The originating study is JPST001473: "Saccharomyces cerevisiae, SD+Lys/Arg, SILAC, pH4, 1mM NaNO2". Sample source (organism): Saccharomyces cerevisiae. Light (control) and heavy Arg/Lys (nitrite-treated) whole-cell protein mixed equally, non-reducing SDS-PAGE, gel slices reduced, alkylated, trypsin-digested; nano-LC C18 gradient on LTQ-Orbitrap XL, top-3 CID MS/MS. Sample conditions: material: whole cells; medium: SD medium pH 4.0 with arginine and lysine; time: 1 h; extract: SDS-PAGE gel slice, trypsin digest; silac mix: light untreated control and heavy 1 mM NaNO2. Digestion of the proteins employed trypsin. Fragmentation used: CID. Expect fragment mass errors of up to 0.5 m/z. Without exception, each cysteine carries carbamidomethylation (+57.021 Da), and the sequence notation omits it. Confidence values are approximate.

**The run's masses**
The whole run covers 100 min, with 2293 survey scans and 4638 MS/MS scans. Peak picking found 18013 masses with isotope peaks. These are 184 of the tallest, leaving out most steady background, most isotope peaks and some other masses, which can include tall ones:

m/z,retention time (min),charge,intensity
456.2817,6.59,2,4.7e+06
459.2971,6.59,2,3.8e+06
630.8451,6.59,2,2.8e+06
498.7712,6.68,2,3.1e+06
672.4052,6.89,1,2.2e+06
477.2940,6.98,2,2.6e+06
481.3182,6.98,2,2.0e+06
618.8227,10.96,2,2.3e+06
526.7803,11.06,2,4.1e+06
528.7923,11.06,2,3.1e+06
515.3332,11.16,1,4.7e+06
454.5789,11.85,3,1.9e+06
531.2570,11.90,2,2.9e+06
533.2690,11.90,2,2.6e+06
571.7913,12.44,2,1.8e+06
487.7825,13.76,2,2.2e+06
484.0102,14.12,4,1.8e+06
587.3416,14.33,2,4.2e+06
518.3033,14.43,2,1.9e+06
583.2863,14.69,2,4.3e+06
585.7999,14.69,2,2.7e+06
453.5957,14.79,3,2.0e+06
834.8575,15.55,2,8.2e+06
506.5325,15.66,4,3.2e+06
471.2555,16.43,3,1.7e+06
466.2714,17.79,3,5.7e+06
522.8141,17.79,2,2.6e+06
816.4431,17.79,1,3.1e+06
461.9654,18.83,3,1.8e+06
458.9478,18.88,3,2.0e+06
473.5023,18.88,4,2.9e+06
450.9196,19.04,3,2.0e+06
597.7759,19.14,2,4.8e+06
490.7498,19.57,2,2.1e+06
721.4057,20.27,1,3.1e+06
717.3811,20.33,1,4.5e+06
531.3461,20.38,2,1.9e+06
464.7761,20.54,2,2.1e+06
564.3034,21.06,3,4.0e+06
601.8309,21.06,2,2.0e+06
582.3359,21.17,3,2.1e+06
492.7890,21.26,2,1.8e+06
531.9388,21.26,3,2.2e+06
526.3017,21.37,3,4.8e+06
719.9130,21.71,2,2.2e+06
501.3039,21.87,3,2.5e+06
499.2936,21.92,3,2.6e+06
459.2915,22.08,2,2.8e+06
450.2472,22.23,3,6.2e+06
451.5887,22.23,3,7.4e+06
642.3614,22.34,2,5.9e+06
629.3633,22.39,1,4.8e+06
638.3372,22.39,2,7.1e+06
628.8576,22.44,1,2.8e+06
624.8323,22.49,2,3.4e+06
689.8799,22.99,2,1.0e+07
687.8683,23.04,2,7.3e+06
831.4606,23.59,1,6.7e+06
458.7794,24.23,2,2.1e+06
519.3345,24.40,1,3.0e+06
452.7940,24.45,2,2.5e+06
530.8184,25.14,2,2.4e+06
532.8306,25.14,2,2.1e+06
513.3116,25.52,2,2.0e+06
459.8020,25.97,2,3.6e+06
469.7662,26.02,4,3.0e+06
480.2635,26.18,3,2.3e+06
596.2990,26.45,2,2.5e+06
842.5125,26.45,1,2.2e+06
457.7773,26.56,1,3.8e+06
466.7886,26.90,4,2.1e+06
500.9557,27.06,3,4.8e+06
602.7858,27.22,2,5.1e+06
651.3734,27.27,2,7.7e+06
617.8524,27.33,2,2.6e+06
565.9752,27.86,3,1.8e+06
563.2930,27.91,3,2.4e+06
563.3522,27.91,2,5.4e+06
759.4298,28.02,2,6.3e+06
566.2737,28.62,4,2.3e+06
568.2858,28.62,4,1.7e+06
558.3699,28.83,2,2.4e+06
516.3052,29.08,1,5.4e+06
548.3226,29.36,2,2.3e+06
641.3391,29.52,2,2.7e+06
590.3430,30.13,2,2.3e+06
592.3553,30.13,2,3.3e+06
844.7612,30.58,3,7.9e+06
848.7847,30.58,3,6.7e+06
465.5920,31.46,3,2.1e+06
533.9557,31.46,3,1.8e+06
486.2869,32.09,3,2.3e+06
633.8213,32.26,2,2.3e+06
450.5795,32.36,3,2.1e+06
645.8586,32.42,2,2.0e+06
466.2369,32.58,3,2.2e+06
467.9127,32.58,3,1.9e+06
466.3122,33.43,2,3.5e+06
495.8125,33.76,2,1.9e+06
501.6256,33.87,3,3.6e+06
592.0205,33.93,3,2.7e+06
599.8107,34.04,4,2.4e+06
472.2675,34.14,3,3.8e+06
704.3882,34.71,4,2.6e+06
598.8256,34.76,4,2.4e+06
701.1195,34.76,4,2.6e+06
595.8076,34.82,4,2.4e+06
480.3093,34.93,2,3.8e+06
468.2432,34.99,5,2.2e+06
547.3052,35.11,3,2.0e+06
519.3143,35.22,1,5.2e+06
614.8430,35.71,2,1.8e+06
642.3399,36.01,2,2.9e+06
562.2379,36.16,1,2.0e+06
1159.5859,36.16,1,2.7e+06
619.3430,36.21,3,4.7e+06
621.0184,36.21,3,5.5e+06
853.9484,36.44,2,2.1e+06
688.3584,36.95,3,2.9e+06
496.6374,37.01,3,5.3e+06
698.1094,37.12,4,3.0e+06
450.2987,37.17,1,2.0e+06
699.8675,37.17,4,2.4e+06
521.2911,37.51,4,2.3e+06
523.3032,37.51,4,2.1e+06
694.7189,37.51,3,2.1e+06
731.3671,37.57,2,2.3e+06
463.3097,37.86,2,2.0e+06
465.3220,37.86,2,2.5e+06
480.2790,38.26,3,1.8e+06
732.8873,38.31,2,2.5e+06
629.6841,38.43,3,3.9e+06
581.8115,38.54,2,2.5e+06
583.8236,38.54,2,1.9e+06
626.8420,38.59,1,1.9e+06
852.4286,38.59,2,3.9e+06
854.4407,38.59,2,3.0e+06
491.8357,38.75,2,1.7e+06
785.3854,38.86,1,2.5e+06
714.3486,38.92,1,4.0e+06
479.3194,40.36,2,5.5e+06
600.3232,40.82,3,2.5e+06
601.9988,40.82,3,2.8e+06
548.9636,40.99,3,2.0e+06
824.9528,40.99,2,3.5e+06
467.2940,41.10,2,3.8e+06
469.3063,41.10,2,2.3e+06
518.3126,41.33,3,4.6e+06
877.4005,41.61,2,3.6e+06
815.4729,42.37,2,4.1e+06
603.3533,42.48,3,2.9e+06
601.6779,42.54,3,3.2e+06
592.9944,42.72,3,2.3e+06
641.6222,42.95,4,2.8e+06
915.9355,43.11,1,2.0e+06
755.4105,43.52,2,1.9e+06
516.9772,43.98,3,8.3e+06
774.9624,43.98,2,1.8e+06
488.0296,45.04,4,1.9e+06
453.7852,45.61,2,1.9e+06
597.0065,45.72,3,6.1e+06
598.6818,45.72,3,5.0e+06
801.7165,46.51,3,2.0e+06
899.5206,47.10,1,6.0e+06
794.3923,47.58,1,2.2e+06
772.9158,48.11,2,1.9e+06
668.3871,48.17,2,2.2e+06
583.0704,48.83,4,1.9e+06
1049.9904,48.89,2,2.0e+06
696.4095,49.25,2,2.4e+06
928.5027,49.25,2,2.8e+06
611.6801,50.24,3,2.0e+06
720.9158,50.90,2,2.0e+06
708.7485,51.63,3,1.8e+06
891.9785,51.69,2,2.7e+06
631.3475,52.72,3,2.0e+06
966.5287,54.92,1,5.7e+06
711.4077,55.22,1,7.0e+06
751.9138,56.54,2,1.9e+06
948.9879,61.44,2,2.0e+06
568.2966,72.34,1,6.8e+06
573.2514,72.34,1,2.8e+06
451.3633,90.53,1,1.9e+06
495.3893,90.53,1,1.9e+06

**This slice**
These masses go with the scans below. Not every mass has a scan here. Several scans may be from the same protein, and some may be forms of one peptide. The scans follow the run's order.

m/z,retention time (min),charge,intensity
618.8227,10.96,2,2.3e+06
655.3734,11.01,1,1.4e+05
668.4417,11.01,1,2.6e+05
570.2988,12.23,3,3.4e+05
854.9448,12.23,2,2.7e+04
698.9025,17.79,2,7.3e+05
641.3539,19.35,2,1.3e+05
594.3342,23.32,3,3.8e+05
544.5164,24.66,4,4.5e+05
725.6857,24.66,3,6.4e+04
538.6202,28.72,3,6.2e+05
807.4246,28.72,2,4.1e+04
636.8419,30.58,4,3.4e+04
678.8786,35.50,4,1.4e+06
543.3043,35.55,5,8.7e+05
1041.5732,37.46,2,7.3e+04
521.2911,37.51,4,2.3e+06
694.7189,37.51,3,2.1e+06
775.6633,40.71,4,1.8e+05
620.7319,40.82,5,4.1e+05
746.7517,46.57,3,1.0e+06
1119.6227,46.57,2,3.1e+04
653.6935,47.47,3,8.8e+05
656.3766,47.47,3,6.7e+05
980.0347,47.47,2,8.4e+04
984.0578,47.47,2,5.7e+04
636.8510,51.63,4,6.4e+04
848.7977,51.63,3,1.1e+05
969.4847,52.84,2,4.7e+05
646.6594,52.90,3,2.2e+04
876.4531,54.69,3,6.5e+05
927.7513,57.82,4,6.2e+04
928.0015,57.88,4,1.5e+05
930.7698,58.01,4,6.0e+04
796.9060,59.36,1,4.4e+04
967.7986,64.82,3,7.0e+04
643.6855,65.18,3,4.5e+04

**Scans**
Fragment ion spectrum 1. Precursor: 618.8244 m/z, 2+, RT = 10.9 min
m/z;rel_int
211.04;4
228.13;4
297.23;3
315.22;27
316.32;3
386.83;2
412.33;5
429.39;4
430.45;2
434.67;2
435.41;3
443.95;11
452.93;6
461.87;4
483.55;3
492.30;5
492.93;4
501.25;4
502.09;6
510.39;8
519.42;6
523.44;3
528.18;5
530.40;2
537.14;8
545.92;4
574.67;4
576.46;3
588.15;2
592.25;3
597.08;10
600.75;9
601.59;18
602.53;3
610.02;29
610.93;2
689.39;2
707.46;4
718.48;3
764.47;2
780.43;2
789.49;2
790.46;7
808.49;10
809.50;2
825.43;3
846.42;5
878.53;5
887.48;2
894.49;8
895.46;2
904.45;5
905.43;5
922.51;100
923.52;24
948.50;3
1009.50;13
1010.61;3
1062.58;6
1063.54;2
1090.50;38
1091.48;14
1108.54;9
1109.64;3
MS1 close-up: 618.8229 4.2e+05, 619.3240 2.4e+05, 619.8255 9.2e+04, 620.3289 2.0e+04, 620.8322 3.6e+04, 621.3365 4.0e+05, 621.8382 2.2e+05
Fragment annotation: 315.22 [y_3]; 429.39 [y_4]; 530.40 [y_5]; 718.48 [y_7]; 789.49 [y_8]; 846.42 [y_9]; 1009.50 [y_10]; 228.13 [b_2]; 519.42 [b_5]; 707.46 [b_7]; 808.49 [b_8]; 922.51 [b_9]; 510.39 [b_10(2+)]; 1090.50 [b_11]; 297.23 [y_3-H2O]; 412.33 [y_4-NH3]; 501.25 [b_5-H2O]; 689.39 [b_7-H2O]; 790.46 [b_8-H2O]; 904.45 [b_9-H2O]; 905.43 [b_9-NH3]; 780.43 [a_8]; 894.49 [a_9]; 1062.58 [a_11]; 610.02 [parent-H2O(2+)]; 809.50 [b_8 13C]; 923.52 [b_9 13C]; 1010.61 [y_10 13C]; 1091.48 [b_11 13C]
Top candidate: ARYGATSTNPAK
Reliability: very high, 99%
Close rivals: none found

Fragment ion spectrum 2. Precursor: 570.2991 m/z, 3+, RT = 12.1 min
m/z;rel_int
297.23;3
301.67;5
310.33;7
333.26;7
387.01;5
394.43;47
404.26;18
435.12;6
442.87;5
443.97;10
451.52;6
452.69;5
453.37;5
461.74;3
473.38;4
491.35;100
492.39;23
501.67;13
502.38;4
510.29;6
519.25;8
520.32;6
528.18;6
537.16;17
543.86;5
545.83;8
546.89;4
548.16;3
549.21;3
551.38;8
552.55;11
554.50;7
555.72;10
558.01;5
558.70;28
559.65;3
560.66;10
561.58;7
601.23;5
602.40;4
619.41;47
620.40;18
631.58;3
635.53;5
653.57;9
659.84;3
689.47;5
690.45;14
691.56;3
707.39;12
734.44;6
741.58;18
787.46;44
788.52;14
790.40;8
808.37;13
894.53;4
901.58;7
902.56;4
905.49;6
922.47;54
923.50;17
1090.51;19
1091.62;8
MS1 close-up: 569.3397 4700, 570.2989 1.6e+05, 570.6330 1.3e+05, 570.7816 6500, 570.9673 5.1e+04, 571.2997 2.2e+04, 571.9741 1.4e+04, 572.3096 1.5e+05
Against scan 1, the neutral mass is about 472.24 Da heavier. The peaks in common include that scan's b_5, b_7, b_8, b_9, b_10(2+) and b_11. Moved by the same mass: that scan's y_3 to 787.46 (y_8 here), y_4 to 901.58 (y_9 here).
Fragment annotation: 333.26 [y_3]; 404.26 [y_4]; 491.35 [y_5]; 619.41 [y_6]; 690.45 [y_7]; 787.46 [y_8]; 394.43 [y_8(2+)]; 901.58 [y_9]; 451.52 [y_9(2+)]; 631.58 [y_13(2+)]; 659.84 [y_14(2+)]; 741.58 [y_15(2+)]; 519.25 [b_5]; 707.39 [b_7]; 808.37 [b_8]; 922.47 [b_9]; 461.74 [b_9(2+)]; 510.29 [b_10(2+)]; 1090.51 [b_11]; 653.57 [b_13(2+)]; 473.38 [y_5-H2O]; 790.40 [b_8-H2O]; 905.49 [b_9-NH3]; 492.39 [y_5 13C]; 691.56 [y_7 13C]; 788.52 [y_8 13C]; 902.56 [y_9 13C]; 923.50 [b_9 13C]; 1091.62 [b_11 13C]
Top candidate: ARYGATSTNPAKSASAR
Reliability: very high, 99%
Close rivals: none found

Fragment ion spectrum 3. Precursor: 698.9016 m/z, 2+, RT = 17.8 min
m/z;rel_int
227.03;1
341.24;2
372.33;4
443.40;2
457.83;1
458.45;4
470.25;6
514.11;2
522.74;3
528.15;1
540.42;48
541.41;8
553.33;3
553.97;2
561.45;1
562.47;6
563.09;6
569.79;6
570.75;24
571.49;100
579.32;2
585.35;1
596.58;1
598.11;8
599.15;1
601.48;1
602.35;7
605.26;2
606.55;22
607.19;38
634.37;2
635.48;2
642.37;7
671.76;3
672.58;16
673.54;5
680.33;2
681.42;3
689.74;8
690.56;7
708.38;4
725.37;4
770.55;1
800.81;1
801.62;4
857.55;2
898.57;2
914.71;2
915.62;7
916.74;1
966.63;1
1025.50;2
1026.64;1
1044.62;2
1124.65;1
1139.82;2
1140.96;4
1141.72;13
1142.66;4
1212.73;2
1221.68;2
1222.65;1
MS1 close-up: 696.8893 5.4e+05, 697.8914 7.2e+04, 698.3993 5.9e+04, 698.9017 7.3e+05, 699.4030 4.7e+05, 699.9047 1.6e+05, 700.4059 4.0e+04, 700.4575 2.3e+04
Fragment annotation: 470.25 [y_4]; 1025.50 [y_10-NH3]; 725.37 [b_7-H2O]
Top candidate: TPRSATEIAVVPR
Reliability: low, 60%
Close rivals: anything else (low, 40%)

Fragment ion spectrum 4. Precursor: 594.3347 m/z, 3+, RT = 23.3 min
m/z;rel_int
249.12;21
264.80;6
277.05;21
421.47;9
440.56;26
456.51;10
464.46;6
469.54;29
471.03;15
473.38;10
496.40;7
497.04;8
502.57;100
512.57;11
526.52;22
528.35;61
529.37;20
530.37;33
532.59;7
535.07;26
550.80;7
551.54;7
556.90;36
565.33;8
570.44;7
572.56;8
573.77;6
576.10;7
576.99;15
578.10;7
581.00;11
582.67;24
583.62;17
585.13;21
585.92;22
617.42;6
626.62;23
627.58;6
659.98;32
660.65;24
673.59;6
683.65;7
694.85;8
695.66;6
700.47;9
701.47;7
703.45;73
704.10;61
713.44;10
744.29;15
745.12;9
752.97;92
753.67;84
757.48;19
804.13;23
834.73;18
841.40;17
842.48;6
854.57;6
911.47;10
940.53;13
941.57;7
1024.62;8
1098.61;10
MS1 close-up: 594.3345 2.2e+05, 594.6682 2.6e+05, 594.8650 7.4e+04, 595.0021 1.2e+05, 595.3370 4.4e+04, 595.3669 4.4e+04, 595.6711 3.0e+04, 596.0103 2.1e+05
Fragment annotation: 528.35 [y_4]; 264.80 [y_4(2+)]; 535.07 [y_9(2+)]; 659.98 [y_11(2+)]; 440.56 [y_11(3+)]; 703.45 [y_12(2+)]; 469.54 [y_12(3+)]; 752.97 [y_13(2+)]; 502.57 [y_13(3+)]; 834.73 [y_14(2+)]; 556.90 [y_14(3+)]; 277.05 [b_2]; 713.44 [b_6]; 804.13 [b_14(2+)]; 249.12 [a_2]; 421.47 [y_7(2+) or b_7(2+)]; 471.03 [y_8(2+) or b_8(2+)]; 841.40 [y_7 or b_7]; 940.53 [y_8 or b_8]; 529.37 [y_4 13C]
Top candidate: LYVSHIQVNQAPKQR
Reliability: very high, 99%
Close rivals: none found

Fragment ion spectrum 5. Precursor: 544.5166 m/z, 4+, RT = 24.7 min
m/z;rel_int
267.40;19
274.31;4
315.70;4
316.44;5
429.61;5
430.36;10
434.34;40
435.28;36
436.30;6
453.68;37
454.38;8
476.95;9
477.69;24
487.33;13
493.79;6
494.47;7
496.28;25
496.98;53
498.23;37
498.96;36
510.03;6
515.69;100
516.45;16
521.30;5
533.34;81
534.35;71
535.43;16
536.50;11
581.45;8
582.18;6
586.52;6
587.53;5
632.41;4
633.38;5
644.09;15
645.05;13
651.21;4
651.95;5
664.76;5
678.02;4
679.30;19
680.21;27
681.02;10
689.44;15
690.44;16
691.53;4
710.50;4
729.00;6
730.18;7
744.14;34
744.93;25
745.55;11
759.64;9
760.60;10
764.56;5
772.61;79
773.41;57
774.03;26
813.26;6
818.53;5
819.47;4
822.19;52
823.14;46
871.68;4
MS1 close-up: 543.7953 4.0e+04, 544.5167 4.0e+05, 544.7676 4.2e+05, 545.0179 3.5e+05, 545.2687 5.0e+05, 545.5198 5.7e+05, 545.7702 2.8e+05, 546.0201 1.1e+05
Fragment annotation: 274.31 [y_2]; 434.34 [y_3]; 533.34 [y_4]; 267.40 [y_4(2+)]; 632.41 [y_5]; 689.44 [y_6]; 818.53 [y_7]; 678.02 [y_12(2+)]; 759.64 [y_13(2+)]; 586.52 [b_10(2+)]; 644.09 [b_11(2+)]; 679.30 [b_12(2+)]; 744.14 [b_13(2+)]; 772.61 [b_14(2+)]; 822.19 [b_15(2+)]
Top candidate: ADDRSIYGRHDAEGVVCVR
Reliability: very high, 99%
Close rivals: none found

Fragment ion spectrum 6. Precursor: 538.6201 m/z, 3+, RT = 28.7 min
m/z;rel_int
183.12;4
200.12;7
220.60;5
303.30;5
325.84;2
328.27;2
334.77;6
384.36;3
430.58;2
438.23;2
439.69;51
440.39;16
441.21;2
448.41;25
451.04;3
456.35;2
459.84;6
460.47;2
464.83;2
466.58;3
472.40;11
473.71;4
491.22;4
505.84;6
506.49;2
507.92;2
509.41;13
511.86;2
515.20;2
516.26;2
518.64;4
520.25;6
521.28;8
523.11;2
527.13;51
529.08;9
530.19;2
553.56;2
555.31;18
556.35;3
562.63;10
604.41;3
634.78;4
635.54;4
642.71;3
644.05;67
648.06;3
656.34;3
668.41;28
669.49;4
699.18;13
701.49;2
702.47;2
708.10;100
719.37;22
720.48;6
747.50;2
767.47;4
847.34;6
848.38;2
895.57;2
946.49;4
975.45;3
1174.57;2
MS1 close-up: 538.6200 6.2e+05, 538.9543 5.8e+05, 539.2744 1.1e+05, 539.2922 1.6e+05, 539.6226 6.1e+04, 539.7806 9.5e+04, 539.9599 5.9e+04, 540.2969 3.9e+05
Fragment annotation: 303.30 [y_2]; 440.39 [y_3]; 555.31 [y_4]; 668.41 [y_5]; 334.77 [y_5(2+)]; 767.47 [y_6]; 384.36 [y_6(2+)]; 895.57 [y_7]; 448.41 [y_7(2+)]; 505.84 [y_8(2+)]; 562.63 [y_9(2+)]; 644.05 [y_10(2+)]; 708.10 [y_11(2+)]; 472.40 [y_11(3+)]; 200.12 [b_2]; 328.27 [b_3]; 491.22 [b_4]; 604.41 [b_5]; 719.37 [b_6]; 847.34 [b_7]; 946.49 [b_8]; 473.71 [b_8(2+)]; 1174.57 [b_10]; 656.34 [b_11(2+)]; 699.18 [y_11-H2O(2+)]; 183.12 [b_2-NH3]; 701.49 [b_6-H2O]; 464.83 [b_8-H2O(2+)]; 521.28 [b_9-H2O(2+)]; 439.69 [y_7-H2O(2+) or y_7-NH3(2+)]; 441.21 [y_3 13C]; 556.35 [y_4 13C]; 669.49 [y_5 13C]; 848.38 [b_7 13C]
Top candidate: AQKYLDQVLDHQR
Reliability: very high, 99%
Close rivals: none found

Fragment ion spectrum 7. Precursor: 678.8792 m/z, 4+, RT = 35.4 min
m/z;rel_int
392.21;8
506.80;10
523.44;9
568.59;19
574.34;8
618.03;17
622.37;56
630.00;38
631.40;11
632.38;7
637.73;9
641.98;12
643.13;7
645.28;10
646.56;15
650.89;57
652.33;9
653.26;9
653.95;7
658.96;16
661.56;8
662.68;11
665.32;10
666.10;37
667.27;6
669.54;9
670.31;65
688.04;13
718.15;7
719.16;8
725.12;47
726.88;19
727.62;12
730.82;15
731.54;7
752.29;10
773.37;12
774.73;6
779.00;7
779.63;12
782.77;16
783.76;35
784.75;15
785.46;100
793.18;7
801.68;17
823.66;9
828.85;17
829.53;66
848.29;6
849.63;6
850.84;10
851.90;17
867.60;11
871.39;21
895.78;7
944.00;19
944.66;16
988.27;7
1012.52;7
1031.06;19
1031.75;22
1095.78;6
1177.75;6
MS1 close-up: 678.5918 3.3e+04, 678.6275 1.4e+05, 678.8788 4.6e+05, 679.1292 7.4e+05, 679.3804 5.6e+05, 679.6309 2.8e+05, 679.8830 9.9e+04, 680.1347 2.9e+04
Fragment annotation: 392.21 [y_4]; 1012.52 [y_9]; 506.80 [y_9(2+)]; 662.68 [y_12(2+)]; 726.88 [y_13(2+)]; 783.76 [y_14(2+)]; 851.90 [y_15(2+)]; 568.59 [y_15(3+)]; 895.78 [y_16(2+)]; 944.00 [y_17(2+)]; 630.00 [y_17(3+)]; 658.96 [y_18(3+)]; 1031.06 [y_19(2+)]; 688.04 [y_19(3+)]; 1095.78 [y_20(2+)]; 785.46 [y_21(3+)]; 829.53 [y_22(3+)]; 523.44 [b_4]; 652.33 [b_5]; 574.34 [b_10(2+)]; 752.29 [b_13(2+)]; 801.68 [b_14(2+)]; 850.84 [b_15(2+)]; 731.54 [b_19(3+)]; 718.15 [y_13-H2O(2+)]
Top candidate: INK(+4.03)YESSPSHIELVVTEK(+4.03)EEAVAK(+4.03)
Reliability: very high, 99%
Close rivals: none found

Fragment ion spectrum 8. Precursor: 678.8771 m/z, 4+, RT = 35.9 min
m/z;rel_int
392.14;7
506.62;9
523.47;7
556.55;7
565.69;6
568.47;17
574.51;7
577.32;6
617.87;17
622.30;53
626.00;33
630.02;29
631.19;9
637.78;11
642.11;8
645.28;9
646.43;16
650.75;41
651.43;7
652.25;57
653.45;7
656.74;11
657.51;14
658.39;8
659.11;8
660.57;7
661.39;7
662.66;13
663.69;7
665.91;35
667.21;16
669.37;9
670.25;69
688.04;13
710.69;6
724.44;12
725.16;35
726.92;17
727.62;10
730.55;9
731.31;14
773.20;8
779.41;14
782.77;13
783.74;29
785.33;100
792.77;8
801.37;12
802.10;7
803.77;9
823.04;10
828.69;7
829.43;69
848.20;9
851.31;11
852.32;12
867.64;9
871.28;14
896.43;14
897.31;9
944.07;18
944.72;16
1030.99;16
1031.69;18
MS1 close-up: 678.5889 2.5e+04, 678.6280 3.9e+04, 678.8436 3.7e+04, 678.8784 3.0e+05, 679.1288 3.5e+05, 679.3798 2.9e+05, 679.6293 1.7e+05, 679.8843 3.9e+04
Same precursor as scan 7. The peaks in common include scan 7's y_12(2+), y_13(2+), y_14(2+), y_15(2+), y_17(2+), y_19(2+), y_21(3+) and y_22(3+).
Fragment annotation: 556.55 [y_10(2+)]; 662.66 [y_12(2+)]; 726.92 [y_13(2+)]; 783.74 [y_14(2+)]; 852.32 [y_15(2+)]; 944.07 [y_17(2+)]; 1030.99 [y_19(2+)]; 785.33 [y_21(3+)]; 829.43 [y_22(3+)]; 523.47 [b_4]; 652.25 [b_5]; 574.51 [b_10(2+)]; 801.37 [b_14(2+)]; 851.31 [b_15(2+)]
Top candidate: INK(+4.03)YESSPSHIELVVTEK(+4.03)EEAVAK(+4.03)
Reliability: very high, 99%
Close rivals: none found

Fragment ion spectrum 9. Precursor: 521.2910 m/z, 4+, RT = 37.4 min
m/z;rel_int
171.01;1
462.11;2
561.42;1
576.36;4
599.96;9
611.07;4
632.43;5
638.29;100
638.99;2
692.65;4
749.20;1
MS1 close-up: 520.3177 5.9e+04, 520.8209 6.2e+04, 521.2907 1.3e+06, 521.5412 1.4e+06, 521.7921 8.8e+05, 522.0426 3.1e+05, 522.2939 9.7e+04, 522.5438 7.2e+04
Fragment annotation: 611.07 [y_11(2+)]; 692.65 [y_12(2+)]; 576.36 [y_15(3+)]; 599.96 [y_16(3+)]; 638.29 [y_17(3+) or y_6-H2O]
Top candidate: GLDATKLYVSHIQVNQAPK
Reliability: high, 90%
Close rivals: none found

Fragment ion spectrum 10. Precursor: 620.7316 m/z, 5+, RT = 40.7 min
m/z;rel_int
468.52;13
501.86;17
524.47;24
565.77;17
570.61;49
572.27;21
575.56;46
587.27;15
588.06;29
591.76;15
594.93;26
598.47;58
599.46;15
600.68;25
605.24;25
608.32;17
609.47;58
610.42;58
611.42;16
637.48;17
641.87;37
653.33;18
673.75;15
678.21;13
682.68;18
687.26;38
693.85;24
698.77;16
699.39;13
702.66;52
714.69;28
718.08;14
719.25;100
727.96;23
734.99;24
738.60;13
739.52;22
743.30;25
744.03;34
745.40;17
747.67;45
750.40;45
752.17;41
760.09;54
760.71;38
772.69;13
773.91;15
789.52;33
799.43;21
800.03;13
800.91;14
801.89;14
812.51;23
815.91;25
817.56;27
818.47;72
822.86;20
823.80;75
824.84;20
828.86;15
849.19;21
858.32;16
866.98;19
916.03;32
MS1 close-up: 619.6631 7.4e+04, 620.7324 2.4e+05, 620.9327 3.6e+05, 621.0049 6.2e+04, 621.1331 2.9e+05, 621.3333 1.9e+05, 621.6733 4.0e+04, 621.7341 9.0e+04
Fragment annotation: 752.17 [y_14(2+)]; 858.32 [y_16(2+)]; 799.43 [b_14(2+)]; 849.19 [b_15(2+) or y_16-H2O(2+)]
Top candidate: INKYESSPSHIELVVTEKEEAVAKAAEK
Reliability: high, 90%
Close rivals: none found

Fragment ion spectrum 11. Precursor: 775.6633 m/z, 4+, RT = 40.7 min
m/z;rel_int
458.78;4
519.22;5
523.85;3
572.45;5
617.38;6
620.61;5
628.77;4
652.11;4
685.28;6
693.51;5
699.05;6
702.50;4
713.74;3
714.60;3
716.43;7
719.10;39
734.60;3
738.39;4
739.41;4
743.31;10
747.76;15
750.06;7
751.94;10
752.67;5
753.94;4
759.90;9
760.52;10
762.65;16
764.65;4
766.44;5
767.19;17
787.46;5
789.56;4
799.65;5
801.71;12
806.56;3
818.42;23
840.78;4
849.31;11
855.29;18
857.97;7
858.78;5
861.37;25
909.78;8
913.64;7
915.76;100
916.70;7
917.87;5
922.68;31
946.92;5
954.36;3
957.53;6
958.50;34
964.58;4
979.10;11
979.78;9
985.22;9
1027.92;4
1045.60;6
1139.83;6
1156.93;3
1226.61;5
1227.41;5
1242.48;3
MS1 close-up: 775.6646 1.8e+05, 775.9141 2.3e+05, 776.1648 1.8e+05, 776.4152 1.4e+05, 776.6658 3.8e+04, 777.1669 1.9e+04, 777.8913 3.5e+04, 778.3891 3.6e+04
Same neutral mass as scan 10, in a different charge state and at about the same time. Recurring here: that scan's b_14(2+), y_14(2+) and y_16(2+).
Fragment annotation: 617.38 [y_6]; 716.43 [y_7]; 787.46 [y_8]; 1045.60 [y_10]; 751.94 [y_14(2+)]; 801.71 [y_15(2+)]; 857.97 [y_16(2+)]; 922.68 [y_17(2+)]; 979.10 [y_18(2+)]; 1139.83 [y_21(2+)]; 760.52 [y_21(3+)]; 1226.61 [y_23(2+)]; 818.42 [y_23(3+)]; 861.37 [y_24(3+)]; 915.76 [y_25(3+)]; 958.50 [y_26(3+)]; 519.22 [b_4]; 799.65 [b_14(2+)]; 985.22 [b_27(3+)]; 855.29 [y_24-H2O(3+)]; 743.31 [y_14-H2O(2+) or y_14-NH3(2+)]; 849.31 [b_15(2+) or y_16-H2O(2+)]
Top candidate: INKYESSPSHIELVVTEKEEAVAKAAEK
Reliability: very high, 99%
Close rivals: none found

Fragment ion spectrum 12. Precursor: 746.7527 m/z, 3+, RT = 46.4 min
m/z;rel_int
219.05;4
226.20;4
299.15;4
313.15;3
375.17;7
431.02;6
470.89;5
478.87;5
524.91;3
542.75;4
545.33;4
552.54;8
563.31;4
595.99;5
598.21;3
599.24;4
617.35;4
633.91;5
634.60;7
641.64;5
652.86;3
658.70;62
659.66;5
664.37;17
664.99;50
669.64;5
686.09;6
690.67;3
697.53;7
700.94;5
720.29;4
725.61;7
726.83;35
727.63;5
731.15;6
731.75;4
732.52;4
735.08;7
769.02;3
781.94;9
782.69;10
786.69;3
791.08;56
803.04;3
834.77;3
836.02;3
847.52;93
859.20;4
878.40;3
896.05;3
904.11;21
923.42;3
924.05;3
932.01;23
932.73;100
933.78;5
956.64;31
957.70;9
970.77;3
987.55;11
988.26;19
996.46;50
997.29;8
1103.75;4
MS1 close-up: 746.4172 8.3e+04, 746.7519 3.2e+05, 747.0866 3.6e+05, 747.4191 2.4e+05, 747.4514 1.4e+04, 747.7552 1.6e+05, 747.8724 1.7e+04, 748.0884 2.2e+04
Fragment annotation: 563.31 [y_11(2+)]; 634.60 [y_13(2+)]; 726.83 [y_15(2+)]; 791.08 [y_16(2+)]; 847.52 [y_17(2+)]; 904.11 [y_18(2+)]; 932.73 [y_19(2+)]; 996.46 [y_20(2+)]; 664.99 [y_20(3+)]; 375.17 [b_3]; 545.33 [b_5]; 781.94 [y_16-H2O(2+)]; 987.55 [y_20-H2O(2+)]; 219.05 [a_2]
Top candidate: FVQGLLQNAAANAEAK(+4.03)GLDATK(+4.03)
Reliability: very high, 99%
Close rivals: none found

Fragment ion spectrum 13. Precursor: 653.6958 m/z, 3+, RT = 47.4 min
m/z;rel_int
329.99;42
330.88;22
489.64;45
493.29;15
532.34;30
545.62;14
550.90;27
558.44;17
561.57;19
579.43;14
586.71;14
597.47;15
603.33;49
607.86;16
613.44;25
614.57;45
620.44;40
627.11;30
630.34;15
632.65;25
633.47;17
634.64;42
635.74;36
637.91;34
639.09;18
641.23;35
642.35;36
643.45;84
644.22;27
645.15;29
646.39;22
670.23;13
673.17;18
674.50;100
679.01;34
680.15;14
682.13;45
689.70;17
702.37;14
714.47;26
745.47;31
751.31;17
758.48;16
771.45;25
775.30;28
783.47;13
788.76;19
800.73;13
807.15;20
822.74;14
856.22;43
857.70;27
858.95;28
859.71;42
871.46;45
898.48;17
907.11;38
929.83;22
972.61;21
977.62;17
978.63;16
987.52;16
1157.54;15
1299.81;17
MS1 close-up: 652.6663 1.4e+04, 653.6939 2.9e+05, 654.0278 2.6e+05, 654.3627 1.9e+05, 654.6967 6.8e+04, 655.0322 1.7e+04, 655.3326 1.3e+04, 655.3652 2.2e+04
Fragment annotation: 532.34 [y_5]; 603.33 [y_6]; 674.50 [y_7]; 745.47 [y_8]; 987.52 [y_10]; 561.57 [b_5]; 972.61 [b_9]; 643.45 [b_12(2+)]; 679.01 [b_13(2+)]; 714.47 [b_14(2+)]; 771.45 [b_15(2+)]; 807.15 [b_16(2+)]; 871.46 [b_17(2+)]; 907.11 [b_18(2+)]; 634.64 [b_12-H2O(2+)]; 550.90 [y_11(2+) or b_10(2+)]; 859.71 [b_8 or y_9]
Top candidate: SVKFVQGLLQNAAANAEAK
Reliability: very high, 99%
Close rivals: none found

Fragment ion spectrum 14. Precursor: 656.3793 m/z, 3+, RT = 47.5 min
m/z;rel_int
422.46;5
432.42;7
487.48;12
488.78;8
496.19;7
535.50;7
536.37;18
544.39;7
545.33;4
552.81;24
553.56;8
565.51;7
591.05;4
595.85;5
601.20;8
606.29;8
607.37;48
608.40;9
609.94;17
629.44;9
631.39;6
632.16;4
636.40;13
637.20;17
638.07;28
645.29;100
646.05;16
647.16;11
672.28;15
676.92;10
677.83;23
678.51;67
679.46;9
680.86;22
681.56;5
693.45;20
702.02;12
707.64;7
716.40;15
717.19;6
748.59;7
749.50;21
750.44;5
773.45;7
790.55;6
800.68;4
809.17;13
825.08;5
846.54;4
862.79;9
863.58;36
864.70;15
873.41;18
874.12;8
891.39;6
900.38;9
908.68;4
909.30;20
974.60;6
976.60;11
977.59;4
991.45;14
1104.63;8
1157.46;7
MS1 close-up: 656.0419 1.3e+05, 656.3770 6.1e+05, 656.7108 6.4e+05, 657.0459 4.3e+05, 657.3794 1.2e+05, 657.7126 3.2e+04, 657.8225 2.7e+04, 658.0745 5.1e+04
Fragment annotation: 422.46 [y_4]; 536.37 [y_5]; 607.37 [y_6]; 678.51 [y_7]; 749.50 [y_8]; 991.45 [y_10]; 638.07 [y_13(2+)]; 702.02 [y_14(2+)]; 825.08 [y_16(2+)]; 565.51 [b_5]; 693.45 [b_6]; 976.60 [b_9]; 488.78 [b_9(2+)]; 645.29 [b_12(2+)]; 680.86 [b_13(2+)]; 716.40 [b_14(2+)]; 773.45 [b_15(2+)]; 809.17 [b_16(2+)]; 873.41 [b_17(2+)]; 909.30 [b_18(2+)]; 487.48 [y_10-H2O(2+)]; 636.40 [b_12-H2O(2+)]; 552.81 [y_11(2+) or b_10(2+)]; 863.58 [b_8 or y_9]; 608.40 [y_6 13C]; 679.46 [y_7 13C]; 977.59 [b_9 13C]
Top candidate: SVK(+4.03)FVQGLLQNAAANAEAK(+4.03)
Reliability: very high, 99%
Close rivals: none found

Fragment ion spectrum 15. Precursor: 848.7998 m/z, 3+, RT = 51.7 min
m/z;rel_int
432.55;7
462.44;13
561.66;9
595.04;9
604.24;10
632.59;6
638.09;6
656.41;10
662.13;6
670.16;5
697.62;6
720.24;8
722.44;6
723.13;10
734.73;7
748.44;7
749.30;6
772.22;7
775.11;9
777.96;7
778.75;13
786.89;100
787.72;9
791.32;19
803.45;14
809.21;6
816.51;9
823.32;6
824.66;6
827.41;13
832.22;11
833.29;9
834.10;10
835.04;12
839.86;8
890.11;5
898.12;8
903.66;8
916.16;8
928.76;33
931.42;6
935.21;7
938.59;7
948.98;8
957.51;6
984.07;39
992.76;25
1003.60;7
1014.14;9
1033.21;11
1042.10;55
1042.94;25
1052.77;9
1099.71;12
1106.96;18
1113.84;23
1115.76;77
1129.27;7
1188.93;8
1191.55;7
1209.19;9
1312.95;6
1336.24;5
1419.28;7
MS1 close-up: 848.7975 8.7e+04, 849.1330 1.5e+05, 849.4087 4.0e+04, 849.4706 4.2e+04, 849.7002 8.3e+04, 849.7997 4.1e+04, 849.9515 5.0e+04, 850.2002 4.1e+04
Fragment annotation: 604.24 [y_6]; 803.45 [y_8]; 1003.60 [y_10]; 595.04 [y_12(2+)]; 723.13 [y_15(2+)]; 928.76 [y_19(2+)]; 992.76 [y_20(2+)]; 1042.10 [y_21(2+)]; 1115.76 [y_22(2+)]; 462.44 [b_4]; 1113.84 [b_22(2+)]; 1099.71 [y_11-H2O]; 777.96 [y_16-H2O(2+)]; 1033.21 [y_21-H2O(2+)]; 898.12 [b_18-H2O(2+)]; 786.89 [y_16(2+) or y_23(3+)]
Top candidate: SVKFVQGLLQNAAANAEAKGLDATK
Reliability: high, 90%
Close rivals: none found

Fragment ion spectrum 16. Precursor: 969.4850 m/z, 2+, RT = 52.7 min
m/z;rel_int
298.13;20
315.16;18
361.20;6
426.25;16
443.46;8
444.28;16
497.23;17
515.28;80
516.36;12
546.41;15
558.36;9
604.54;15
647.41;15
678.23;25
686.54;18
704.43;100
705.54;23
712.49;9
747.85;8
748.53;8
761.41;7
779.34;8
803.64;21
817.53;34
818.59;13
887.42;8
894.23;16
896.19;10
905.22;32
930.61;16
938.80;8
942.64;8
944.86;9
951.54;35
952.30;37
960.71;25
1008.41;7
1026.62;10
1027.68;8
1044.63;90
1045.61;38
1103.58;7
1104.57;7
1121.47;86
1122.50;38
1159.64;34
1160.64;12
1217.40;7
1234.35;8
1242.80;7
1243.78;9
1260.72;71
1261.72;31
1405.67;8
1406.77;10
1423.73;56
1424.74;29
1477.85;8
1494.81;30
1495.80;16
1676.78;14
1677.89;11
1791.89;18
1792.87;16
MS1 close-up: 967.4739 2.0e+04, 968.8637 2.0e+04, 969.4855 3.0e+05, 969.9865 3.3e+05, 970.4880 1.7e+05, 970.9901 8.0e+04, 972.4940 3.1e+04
Fragment annotation: 361.20 [y_3]; 546.41 [y_5]; 647.41 [y_6]; 704.43 [y_7]; 817.53 [y_8]; 930.61 [y_9]; 1044.63 [y_10]; 1159.64 [y_11]; 1260.72 [y_12]; 1423.73 [y_13]; 712.49 [y_13(2+)]; 1494.81 [y_14]; 747.85 [y_14(2+)]; 905.22 [y_16(2+)]; 444.28 [b_3]; 515.28 [b_4]; 678.23 [b_5]; 779.34 [b_6]; 1008.41 [b_8]; 1121.47 [b_9]; 1676.78 [b_15]; 1791.89 [b_16]; 1026.62 [y_10-H2O]; 1242.80 [y_12-H2O]; 1243.78 [y_12-NH3]; 1405.67 [y_13-H2O]; 1406.77 [y_13-NH3]; 1477.85 [y_14-NH3]; 298.13 [b_2-H2O]; 426.25 [b_3-H2O]; 497.23 [b_4-H2O]; 761.41 [b_6-H2O]; 1103.58 [b_9-H2O]; 960.71 [parent-H2O(2+)]; 516.36 [b_4 13C]; 705.54 [y_7 13C]; 818.59 [y_8 13C]; 1027.68 [y_10-H2O 13C]; 1045.61 [y_10 13C]; 1122.50 [b_9 13C]; 1160.64 [y_11 13C]; 1261.72 [y_12 13C]; 1424.74 [y_13 13C]; 1495.80 [y_14 13C]; 1677.89 [b_15 13C]; 1792.87 [b_16 13C]
Top candidate: (+42.01)-SWQAYTDNLIGTGKVDK
Reliability: very high, 99%
Close rivals: none found

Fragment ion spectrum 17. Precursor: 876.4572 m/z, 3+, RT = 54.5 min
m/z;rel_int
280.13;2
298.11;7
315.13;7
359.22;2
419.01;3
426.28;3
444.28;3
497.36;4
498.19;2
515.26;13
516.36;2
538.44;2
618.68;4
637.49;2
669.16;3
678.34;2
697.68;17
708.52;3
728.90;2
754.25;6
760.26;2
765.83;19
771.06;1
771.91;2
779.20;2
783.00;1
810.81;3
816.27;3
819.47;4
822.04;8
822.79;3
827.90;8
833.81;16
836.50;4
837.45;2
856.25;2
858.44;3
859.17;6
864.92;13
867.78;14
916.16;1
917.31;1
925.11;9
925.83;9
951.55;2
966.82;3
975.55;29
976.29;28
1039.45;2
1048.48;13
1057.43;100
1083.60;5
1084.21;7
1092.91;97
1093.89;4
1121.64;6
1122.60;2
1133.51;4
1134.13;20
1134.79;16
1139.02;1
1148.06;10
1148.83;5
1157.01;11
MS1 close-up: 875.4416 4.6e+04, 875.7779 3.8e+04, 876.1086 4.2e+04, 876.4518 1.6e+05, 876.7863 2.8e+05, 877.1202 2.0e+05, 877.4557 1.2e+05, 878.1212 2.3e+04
Against scan 16, the neutral mass is about 689.39 Da heavier. The peaks in common include that scan's b_3, b_4, b_6 and b_9. Shifted by that mass, divided by the ion's charge: scan 16's y_13(2+) to 1057.43 (y_19(2+) here), y_14(2+) to 1092.91 (y_20(2+) here).
Fragment annotation: 538.44 [y_4]; 708.52 [y_6]; 836.50 [y_7]; 951.55 [y_8]; 669.16 [y_12(2+)]; 754.25 [y_14(2+)]; 810.81 [y_15(2+)]; 867.78 [y_16(2+)]; 925.11 [y_17(2+)]; 975.55 [y_18(2+)]; 1057.43 [y_19(2+)]; 1092.91 [y_20(2+)]; 1157.01 [y_21(2+)]; 833.81 [y_22(3+)]; 444.28 [b_3]; 515.26 [b_4]; 779.20 [b_6]; 1121.64 [b_9]; 819.47 [y_7-NH3]; 298.11 [b_2-H2O]; 697.68 [y_13(2+) or b_19(3+)]; 1048.48 [y_19-H2O(2+) or y_19-NH3(2+)]; 1148.06 [y_21-NH3(2+) or y_21-H2O(2+)]; 516.36 [b_4 13C]; 837.45 [y_7 13C]; 1122.60 [b_9 13C]
Top candidate: (+42.01)-SWQAYTDNLIGTGKVDKAVIYSR
Reliability: very high, 99%
Close rivals: none found

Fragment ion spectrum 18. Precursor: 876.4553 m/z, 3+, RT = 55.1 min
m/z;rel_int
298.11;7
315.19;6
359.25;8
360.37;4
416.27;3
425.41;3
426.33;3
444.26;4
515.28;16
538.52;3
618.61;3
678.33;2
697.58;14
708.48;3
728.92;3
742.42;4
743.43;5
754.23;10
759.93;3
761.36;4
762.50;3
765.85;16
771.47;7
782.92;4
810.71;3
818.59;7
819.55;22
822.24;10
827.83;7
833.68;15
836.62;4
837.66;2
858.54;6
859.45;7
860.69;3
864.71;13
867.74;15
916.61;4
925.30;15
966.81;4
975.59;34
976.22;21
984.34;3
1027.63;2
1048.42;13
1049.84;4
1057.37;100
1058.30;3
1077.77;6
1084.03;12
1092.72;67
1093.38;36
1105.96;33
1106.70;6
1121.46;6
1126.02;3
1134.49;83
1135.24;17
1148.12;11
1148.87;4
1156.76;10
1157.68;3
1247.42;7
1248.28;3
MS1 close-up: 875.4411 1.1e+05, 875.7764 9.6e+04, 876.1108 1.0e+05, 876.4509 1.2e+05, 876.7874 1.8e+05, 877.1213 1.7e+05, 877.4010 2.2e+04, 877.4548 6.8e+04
The same precursor as scan 17. The peaks in common include that scan's y_15(2+), y_16(2+), y_17(2+), y_18(2+), y_19(2+), y_20(2+), y_21(2+) and y_22(3+).
Fragment annotation: 425.41 [y_3]; 708.48 [y_6]; 836.62 [y_7]; 618.61 [y_11(2+)]; 754.23 [y_14(2+)]; 810.71 [y_15(2+)]; 867.74 [y_16(2+)]; 925.30 [y_17(2+)]; 975.59 [y_18(2+)]; 1057.37 [y_19(2+)]; 1092.72 [y_20(2+)]; 1156.76 [y_21(2+)]; 833.68 [y_22(3+)]; 444.26 [b_3]; 515.28 [b_4]; 678.33 [b_5]; 1121.46 [b_9]; 819.55 [y_7-NH3]; 298.11 [b_2-H2O]; 761.36 [b_6-H2O]; 416.27 [a_3]; 697.58 [y_13(2+) or b_19(3+)]; 1048.42 [y_19-H2O(2+) or y_19-NH3(2+)]; 1084.03 [y_20-NH3(2+) or y_20-H2O(2+)]; 837.66 [y_7 13C]
Top candidate: (+42.01)-SWQAYTDNLIGTGKVDKAVIYSR
Reliability: very high, 99%
Close rivals: none found

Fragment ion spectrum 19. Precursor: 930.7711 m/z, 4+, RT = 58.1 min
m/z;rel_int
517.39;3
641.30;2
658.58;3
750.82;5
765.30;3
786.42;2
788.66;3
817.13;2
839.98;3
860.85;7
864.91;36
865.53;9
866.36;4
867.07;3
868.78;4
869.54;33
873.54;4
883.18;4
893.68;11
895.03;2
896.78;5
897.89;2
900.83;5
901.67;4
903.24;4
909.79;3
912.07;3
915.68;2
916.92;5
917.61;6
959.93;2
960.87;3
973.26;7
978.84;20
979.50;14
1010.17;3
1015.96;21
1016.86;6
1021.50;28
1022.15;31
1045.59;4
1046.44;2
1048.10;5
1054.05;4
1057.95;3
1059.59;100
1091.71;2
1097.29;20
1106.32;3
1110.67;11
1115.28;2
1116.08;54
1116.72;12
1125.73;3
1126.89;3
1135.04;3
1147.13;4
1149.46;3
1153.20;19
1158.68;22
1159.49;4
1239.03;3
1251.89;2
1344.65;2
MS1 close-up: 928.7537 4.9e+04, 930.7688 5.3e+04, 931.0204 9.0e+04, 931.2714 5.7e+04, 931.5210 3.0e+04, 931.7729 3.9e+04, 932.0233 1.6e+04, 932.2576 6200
Fragment annotation: 1125.73 [y_10]; 1045.59 [y_19(2+)]; 1147.13 [y_21(2+)]; 893.68 [y_25(3+)]; 1059.59 [y_30(3+)]; 1097.29 [y_31(3+)]; 1116.08 [y_32(3+)]; 786.42 [b_7]; 1110.67 [b_22(2+)]; 1126.89 [y_10 13C]
Top candidate: FVQGLLQNAAANAEAK(+4.03)GLDATK(+4.03)LYVSHIQVNQAPK(+4.03)
Reliability: very high, 99%
Close rivals: none found

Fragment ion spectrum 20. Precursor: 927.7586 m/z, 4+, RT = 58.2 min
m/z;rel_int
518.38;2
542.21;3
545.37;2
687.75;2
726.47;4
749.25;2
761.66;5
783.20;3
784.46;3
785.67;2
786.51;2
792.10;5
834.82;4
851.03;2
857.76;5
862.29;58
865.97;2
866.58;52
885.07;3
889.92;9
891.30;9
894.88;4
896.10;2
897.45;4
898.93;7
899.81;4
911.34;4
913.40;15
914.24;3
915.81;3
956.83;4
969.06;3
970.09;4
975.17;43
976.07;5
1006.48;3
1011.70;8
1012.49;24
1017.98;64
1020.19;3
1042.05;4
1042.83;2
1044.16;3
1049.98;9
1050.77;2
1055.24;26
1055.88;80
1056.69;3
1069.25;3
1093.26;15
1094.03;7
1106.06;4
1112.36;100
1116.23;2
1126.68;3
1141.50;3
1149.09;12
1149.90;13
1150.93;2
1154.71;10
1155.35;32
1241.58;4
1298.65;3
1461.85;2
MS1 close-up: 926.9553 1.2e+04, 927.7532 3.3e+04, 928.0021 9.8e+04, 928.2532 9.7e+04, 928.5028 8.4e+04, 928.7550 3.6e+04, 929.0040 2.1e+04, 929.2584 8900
Relative to scan 19, the neutral mass is about 12.05 Da lighter. Shifted by that mass, divided by the ion's charge: that scan's y_30(3+) to 1055.24, y_31(3+) to 1093.26, y_32(3+) to 1112.36.
Fragment annotation: 784.46 [y_7]; 897.45 [y_8]; 913.40 [y_26(3+)]; 1461.85 [y_28(2+)]; 975.17 [y_28(3+)]; 1017.98 [y_29(3+)]; 1055.24 [y_30(3+)]; 1093.26 [y_31(3+)]; 1112.36 [y_32(3+)]; 545.37 [b_5]; 1298.65 [b_13]; 1011.70 [y_29-H2O(3+)]; 889.92 [b_18-H2O(2+) or y_25(3+)]
Top candidate: FVQGLLQNAAANAEAKGLDATKLYVSHIQVNQAPK
Reliability: very high, 99%
Close rivals: none found

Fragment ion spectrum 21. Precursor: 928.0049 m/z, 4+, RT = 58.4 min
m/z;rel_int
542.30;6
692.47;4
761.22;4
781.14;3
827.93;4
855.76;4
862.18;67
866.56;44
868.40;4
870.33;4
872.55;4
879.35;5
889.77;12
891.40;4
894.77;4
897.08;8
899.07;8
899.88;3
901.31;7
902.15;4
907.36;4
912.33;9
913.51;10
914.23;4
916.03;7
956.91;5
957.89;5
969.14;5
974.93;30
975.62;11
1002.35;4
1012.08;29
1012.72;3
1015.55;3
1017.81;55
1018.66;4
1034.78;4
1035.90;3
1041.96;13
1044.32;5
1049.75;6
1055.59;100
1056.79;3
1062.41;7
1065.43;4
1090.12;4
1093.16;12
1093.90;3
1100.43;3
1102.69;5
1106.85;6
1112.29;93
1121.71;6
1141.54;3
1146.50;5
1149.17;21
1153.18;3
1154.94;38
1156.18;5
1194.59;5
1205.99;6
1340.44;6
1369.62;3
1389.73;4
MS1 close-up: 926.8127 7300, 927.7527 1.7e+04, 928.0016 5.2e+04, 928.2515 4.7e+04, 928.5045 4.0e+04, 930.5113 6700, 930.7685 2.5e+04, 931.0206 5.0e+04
Fragment annotation: 1121.71 [y_10]; 1041.96 [y_19(2+)]; 889.77 [y_25(3+)]; 913.51 [y_26(3+)]; 974.93 [y_28(3+)]; 1017.81 [y_29(3+)]; 1055.59 [y_30(3+)]; 1093.16 [y_31(3+)]; 1112.29 [y_32(3+)]; 1154.94 [y_33(3+)]; 975.62 [b_28(3+)]; 899.07 [b_18(2+) or y_16(2+)]
Top candidate: FVQGLLQNAAANAEAKGLDATKLYVSHIQVNQAPK at M+1
Reliability: low, 55%
Close rivals: FVQGLLQN(+0.98)AAANAEAKGLDATKLYVSHIQVNQAPK (very low, 5%); FVQGLLQNAAAN(+0.98)AEAKGLDATKLYVSHIQVNQAPK (very low, 5%); anything else (very low, 35%)

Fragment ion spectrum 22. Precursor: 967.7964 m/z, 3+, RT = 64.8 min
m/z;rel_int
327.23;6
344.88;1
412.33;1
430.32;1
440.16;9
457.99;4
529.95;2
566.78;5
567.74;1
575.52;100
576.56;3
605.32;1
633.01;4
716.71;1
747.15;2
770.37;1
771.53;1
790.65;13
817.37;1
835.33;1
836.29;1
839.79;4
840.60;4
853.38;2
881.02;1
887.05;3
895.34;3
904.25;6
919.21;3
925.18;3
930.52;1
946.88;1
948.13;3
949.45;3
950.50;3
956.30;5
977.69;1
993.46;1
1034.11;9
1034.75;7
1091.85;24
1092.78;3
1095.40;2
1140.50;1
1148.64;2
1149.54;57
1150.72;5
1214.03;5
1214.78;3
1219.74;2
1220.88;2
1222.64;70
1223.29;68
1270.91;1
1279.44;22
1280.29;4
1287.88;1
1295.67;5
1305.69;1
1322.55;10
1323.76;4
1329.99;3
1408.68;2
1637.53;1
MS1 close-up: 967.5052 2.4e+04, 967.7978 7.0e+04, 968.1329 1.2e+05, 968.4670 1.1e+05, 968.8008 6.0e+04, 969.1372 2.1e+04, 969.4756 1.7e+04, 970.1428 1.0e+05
Fragment annotation: 1149.54 [y_9]; 575.52 [y_9(2+)]; 790.65 [y_13(2+)]; 839.79 [y_14(2+)]; 1034.11 [y_17(2+)]; 1091.85 [y_18(2+)]; 1222.64 [y_20(2+)]; 1279.44 [y_21(2+)]; 457.99 [b_4]; 948.13 [b_8]; 1095.40 [b_9]; 1223.29 [b_10]; 1322.55 [b_11]; 440.16 [b_4-H2O]; 1150.72 [y_9 13C]
Top candidate: (+42.01)-SNTLFDDIFQVSEVDPGRYNKVCR
Reliability: high, 90%
Close rivals: none found

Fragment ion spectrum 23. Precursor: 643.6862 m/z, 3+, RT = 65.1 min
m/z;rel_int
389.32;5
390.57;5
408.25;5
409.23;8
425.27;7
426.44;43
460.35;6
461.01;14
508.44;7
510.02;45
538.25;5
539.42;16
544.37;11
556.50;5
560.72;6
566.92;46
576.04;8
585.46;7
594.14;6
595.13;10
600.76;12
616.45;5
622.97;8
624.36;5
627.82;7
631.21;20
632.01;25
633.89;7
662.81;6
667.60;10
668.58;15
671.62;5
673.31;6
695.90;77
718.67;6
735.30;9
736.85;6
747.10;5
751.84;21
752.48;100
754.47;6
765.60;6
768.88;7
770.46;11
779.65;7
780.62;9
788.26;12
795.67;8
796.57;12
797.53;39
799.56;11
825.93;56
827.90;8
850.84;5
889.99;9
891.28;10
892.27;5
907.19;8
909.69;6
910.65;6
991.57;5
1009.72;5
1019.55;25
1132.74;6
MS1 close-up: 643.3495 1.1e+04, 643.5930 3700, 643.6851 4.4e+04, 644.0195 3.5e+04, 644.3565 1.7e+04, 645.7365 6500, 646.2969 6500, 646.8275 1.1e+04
Fragment annotation: no ion series assigned
Top candidate: unassigned

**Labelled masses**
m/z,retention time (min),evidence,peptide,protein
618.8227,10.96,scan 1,ARYGATSTNPAK,RPL17B (or a close relative)
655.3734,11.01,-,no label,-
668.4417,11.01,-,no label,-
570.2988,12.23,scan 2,ARYGATSTNPAKSASAR,RPL17B (or a close relative)
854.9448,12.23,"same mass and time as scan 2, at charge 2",ARYGATSTNPAKSASAR,RPL17B (or a close relative)
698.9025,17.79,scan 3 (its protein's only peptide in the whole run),TPRSATEIAVVPR (uncertain),"TGL3, if the peptide is right (rests on one peptide)"
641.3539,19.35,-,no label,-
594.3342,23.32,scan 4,LYVSHIQVNQAPKQR,RPL17B (or a close relative)
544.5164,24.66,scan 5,ADDRSIYGRHDAEGVVCVR,PFY1
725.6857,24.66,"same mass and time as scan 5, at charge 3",ADDRSIYGRHDAEGVVCVR,PFY1
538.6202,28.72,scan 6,AQKYLDQVLDHQR,RPL17B
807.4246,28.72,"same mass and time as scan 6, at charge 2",AQKYLDQVLDHQR,RPL17B
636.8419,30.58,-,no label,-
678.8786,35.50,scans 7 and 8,INK(+4.03)YESSPSHIELVVTEK(+4.03)EEAVAK(+4.03),RPL17B (or a close relative)
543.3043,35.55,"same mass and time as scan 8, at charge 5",INK(+4.03)YESSPSHIELVVTEK(+4.03)EEAVAK(+4.03),RPL17B (or a close relative)
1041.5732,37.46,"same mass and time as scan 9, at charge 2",GLDATKLYVSHIQVNQAPK,RPL17B (or a close relative)
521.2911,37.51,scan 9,GLDATKLYVSHIQVNQAPK,RPL17B (or a close relative)
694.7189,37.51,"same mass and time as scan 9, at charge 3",GLDATKLYVSHIQVNQAPK,RPL17B (or a close relative)
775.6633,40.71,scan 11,INKYESSPSHIELVVTEKEEAVAKAAEK,RPL17B (or a close relative)
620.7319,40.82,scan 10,INKYESSPSHIELVVTEKEEAVAKAAEK,RPL17B (or a close relative)
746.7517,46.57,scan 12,FVQGLLQNAAANAEAK(+4.03)GLDATK(+4.03),RPL17B (or a close relative)
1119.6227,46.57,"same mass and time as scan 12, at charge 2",FVQGLLQNAAANAEAK(+4.03)GLDATK(+4.03),RPL17B (or a close relative)
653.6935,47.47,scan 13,SVKFVQGLLQNAAANAEAK,RPL17B (or a close relative)
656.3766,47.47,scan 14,SVK(+4.03)FVQGLLQNAAANAEAK(+4.03),RPL17B (or a close relative)
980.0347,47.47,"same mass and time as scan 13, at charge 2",SVKFVQGLLQNAAANAEAK,RPL17B (or a close relative)
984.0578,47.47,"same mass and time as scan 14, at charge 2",SVK(+4.03)FVQGLLQNAAANAEAK(+4.03),RPL17B (or a close relative)
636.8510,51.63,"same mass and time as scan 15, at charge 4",SVKFVQGLLQNAAANAEAKGLDATK,RPL17B (or a close relative)
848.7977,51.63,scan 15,SVKFVQGLLQNAAANAEAKGLDATK,RPL17B (or a close relative)
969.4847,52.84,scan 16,(+42.01)-SWQAYTDNLIGTGKVDK,PFY1
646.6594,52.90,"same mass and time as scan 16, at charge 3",(+42.01)-SWQAYTDNLIGTGKVDK,PFY1
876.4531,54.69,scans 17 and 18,(+42.01)-SWQAYTDNLIGTGKVDKAVIYSR,PFY1
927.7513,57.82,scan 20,FVQGLLQNAAANAEAKGLDATKLYVSHIQVNQAPK,RPL17B (or a close relative)
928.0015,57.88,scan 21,FVQGLLQNAAANAEAKGLDATKLYVSHIQVNQAPK at M+1 (uncertain),"RPL17B (or a close relative), if the peptide is right"
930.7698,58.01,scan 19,FVQGLLQNAAANAEAK(+4.03)GLDATK(+4.03)LYVSHIQVNQAPK(+4.03),RPL17B (or a close relative)
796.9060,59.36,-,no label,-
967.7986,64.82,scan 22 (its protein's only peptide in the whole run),(+42.01)-SNTLFDDIFQVSEVDPGRYNKVCR,RPB8 (rests on one peptide)
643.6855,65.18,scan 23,no label,-

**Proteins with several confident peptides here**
- Scans 1, 2, 4, 6, 7, 8, 9, 10, 11, 12, 13, 14, 15, 19 and 20: 11 peptides of Large ribosomal subunit protein uL22B (RPL17B, P46990). These scans cover residues 2-18, 44-56, 87-126 and 136-163 of its 184 residues. 10 of the peptides could also come from a close relative. Scan 21 may belong here too.
- Scans 5, 16, 17 and 18: 3 peptides of Profilin (PFY1, P07274). These scans cover residues 2-24 and 73-91 of its 126 residues.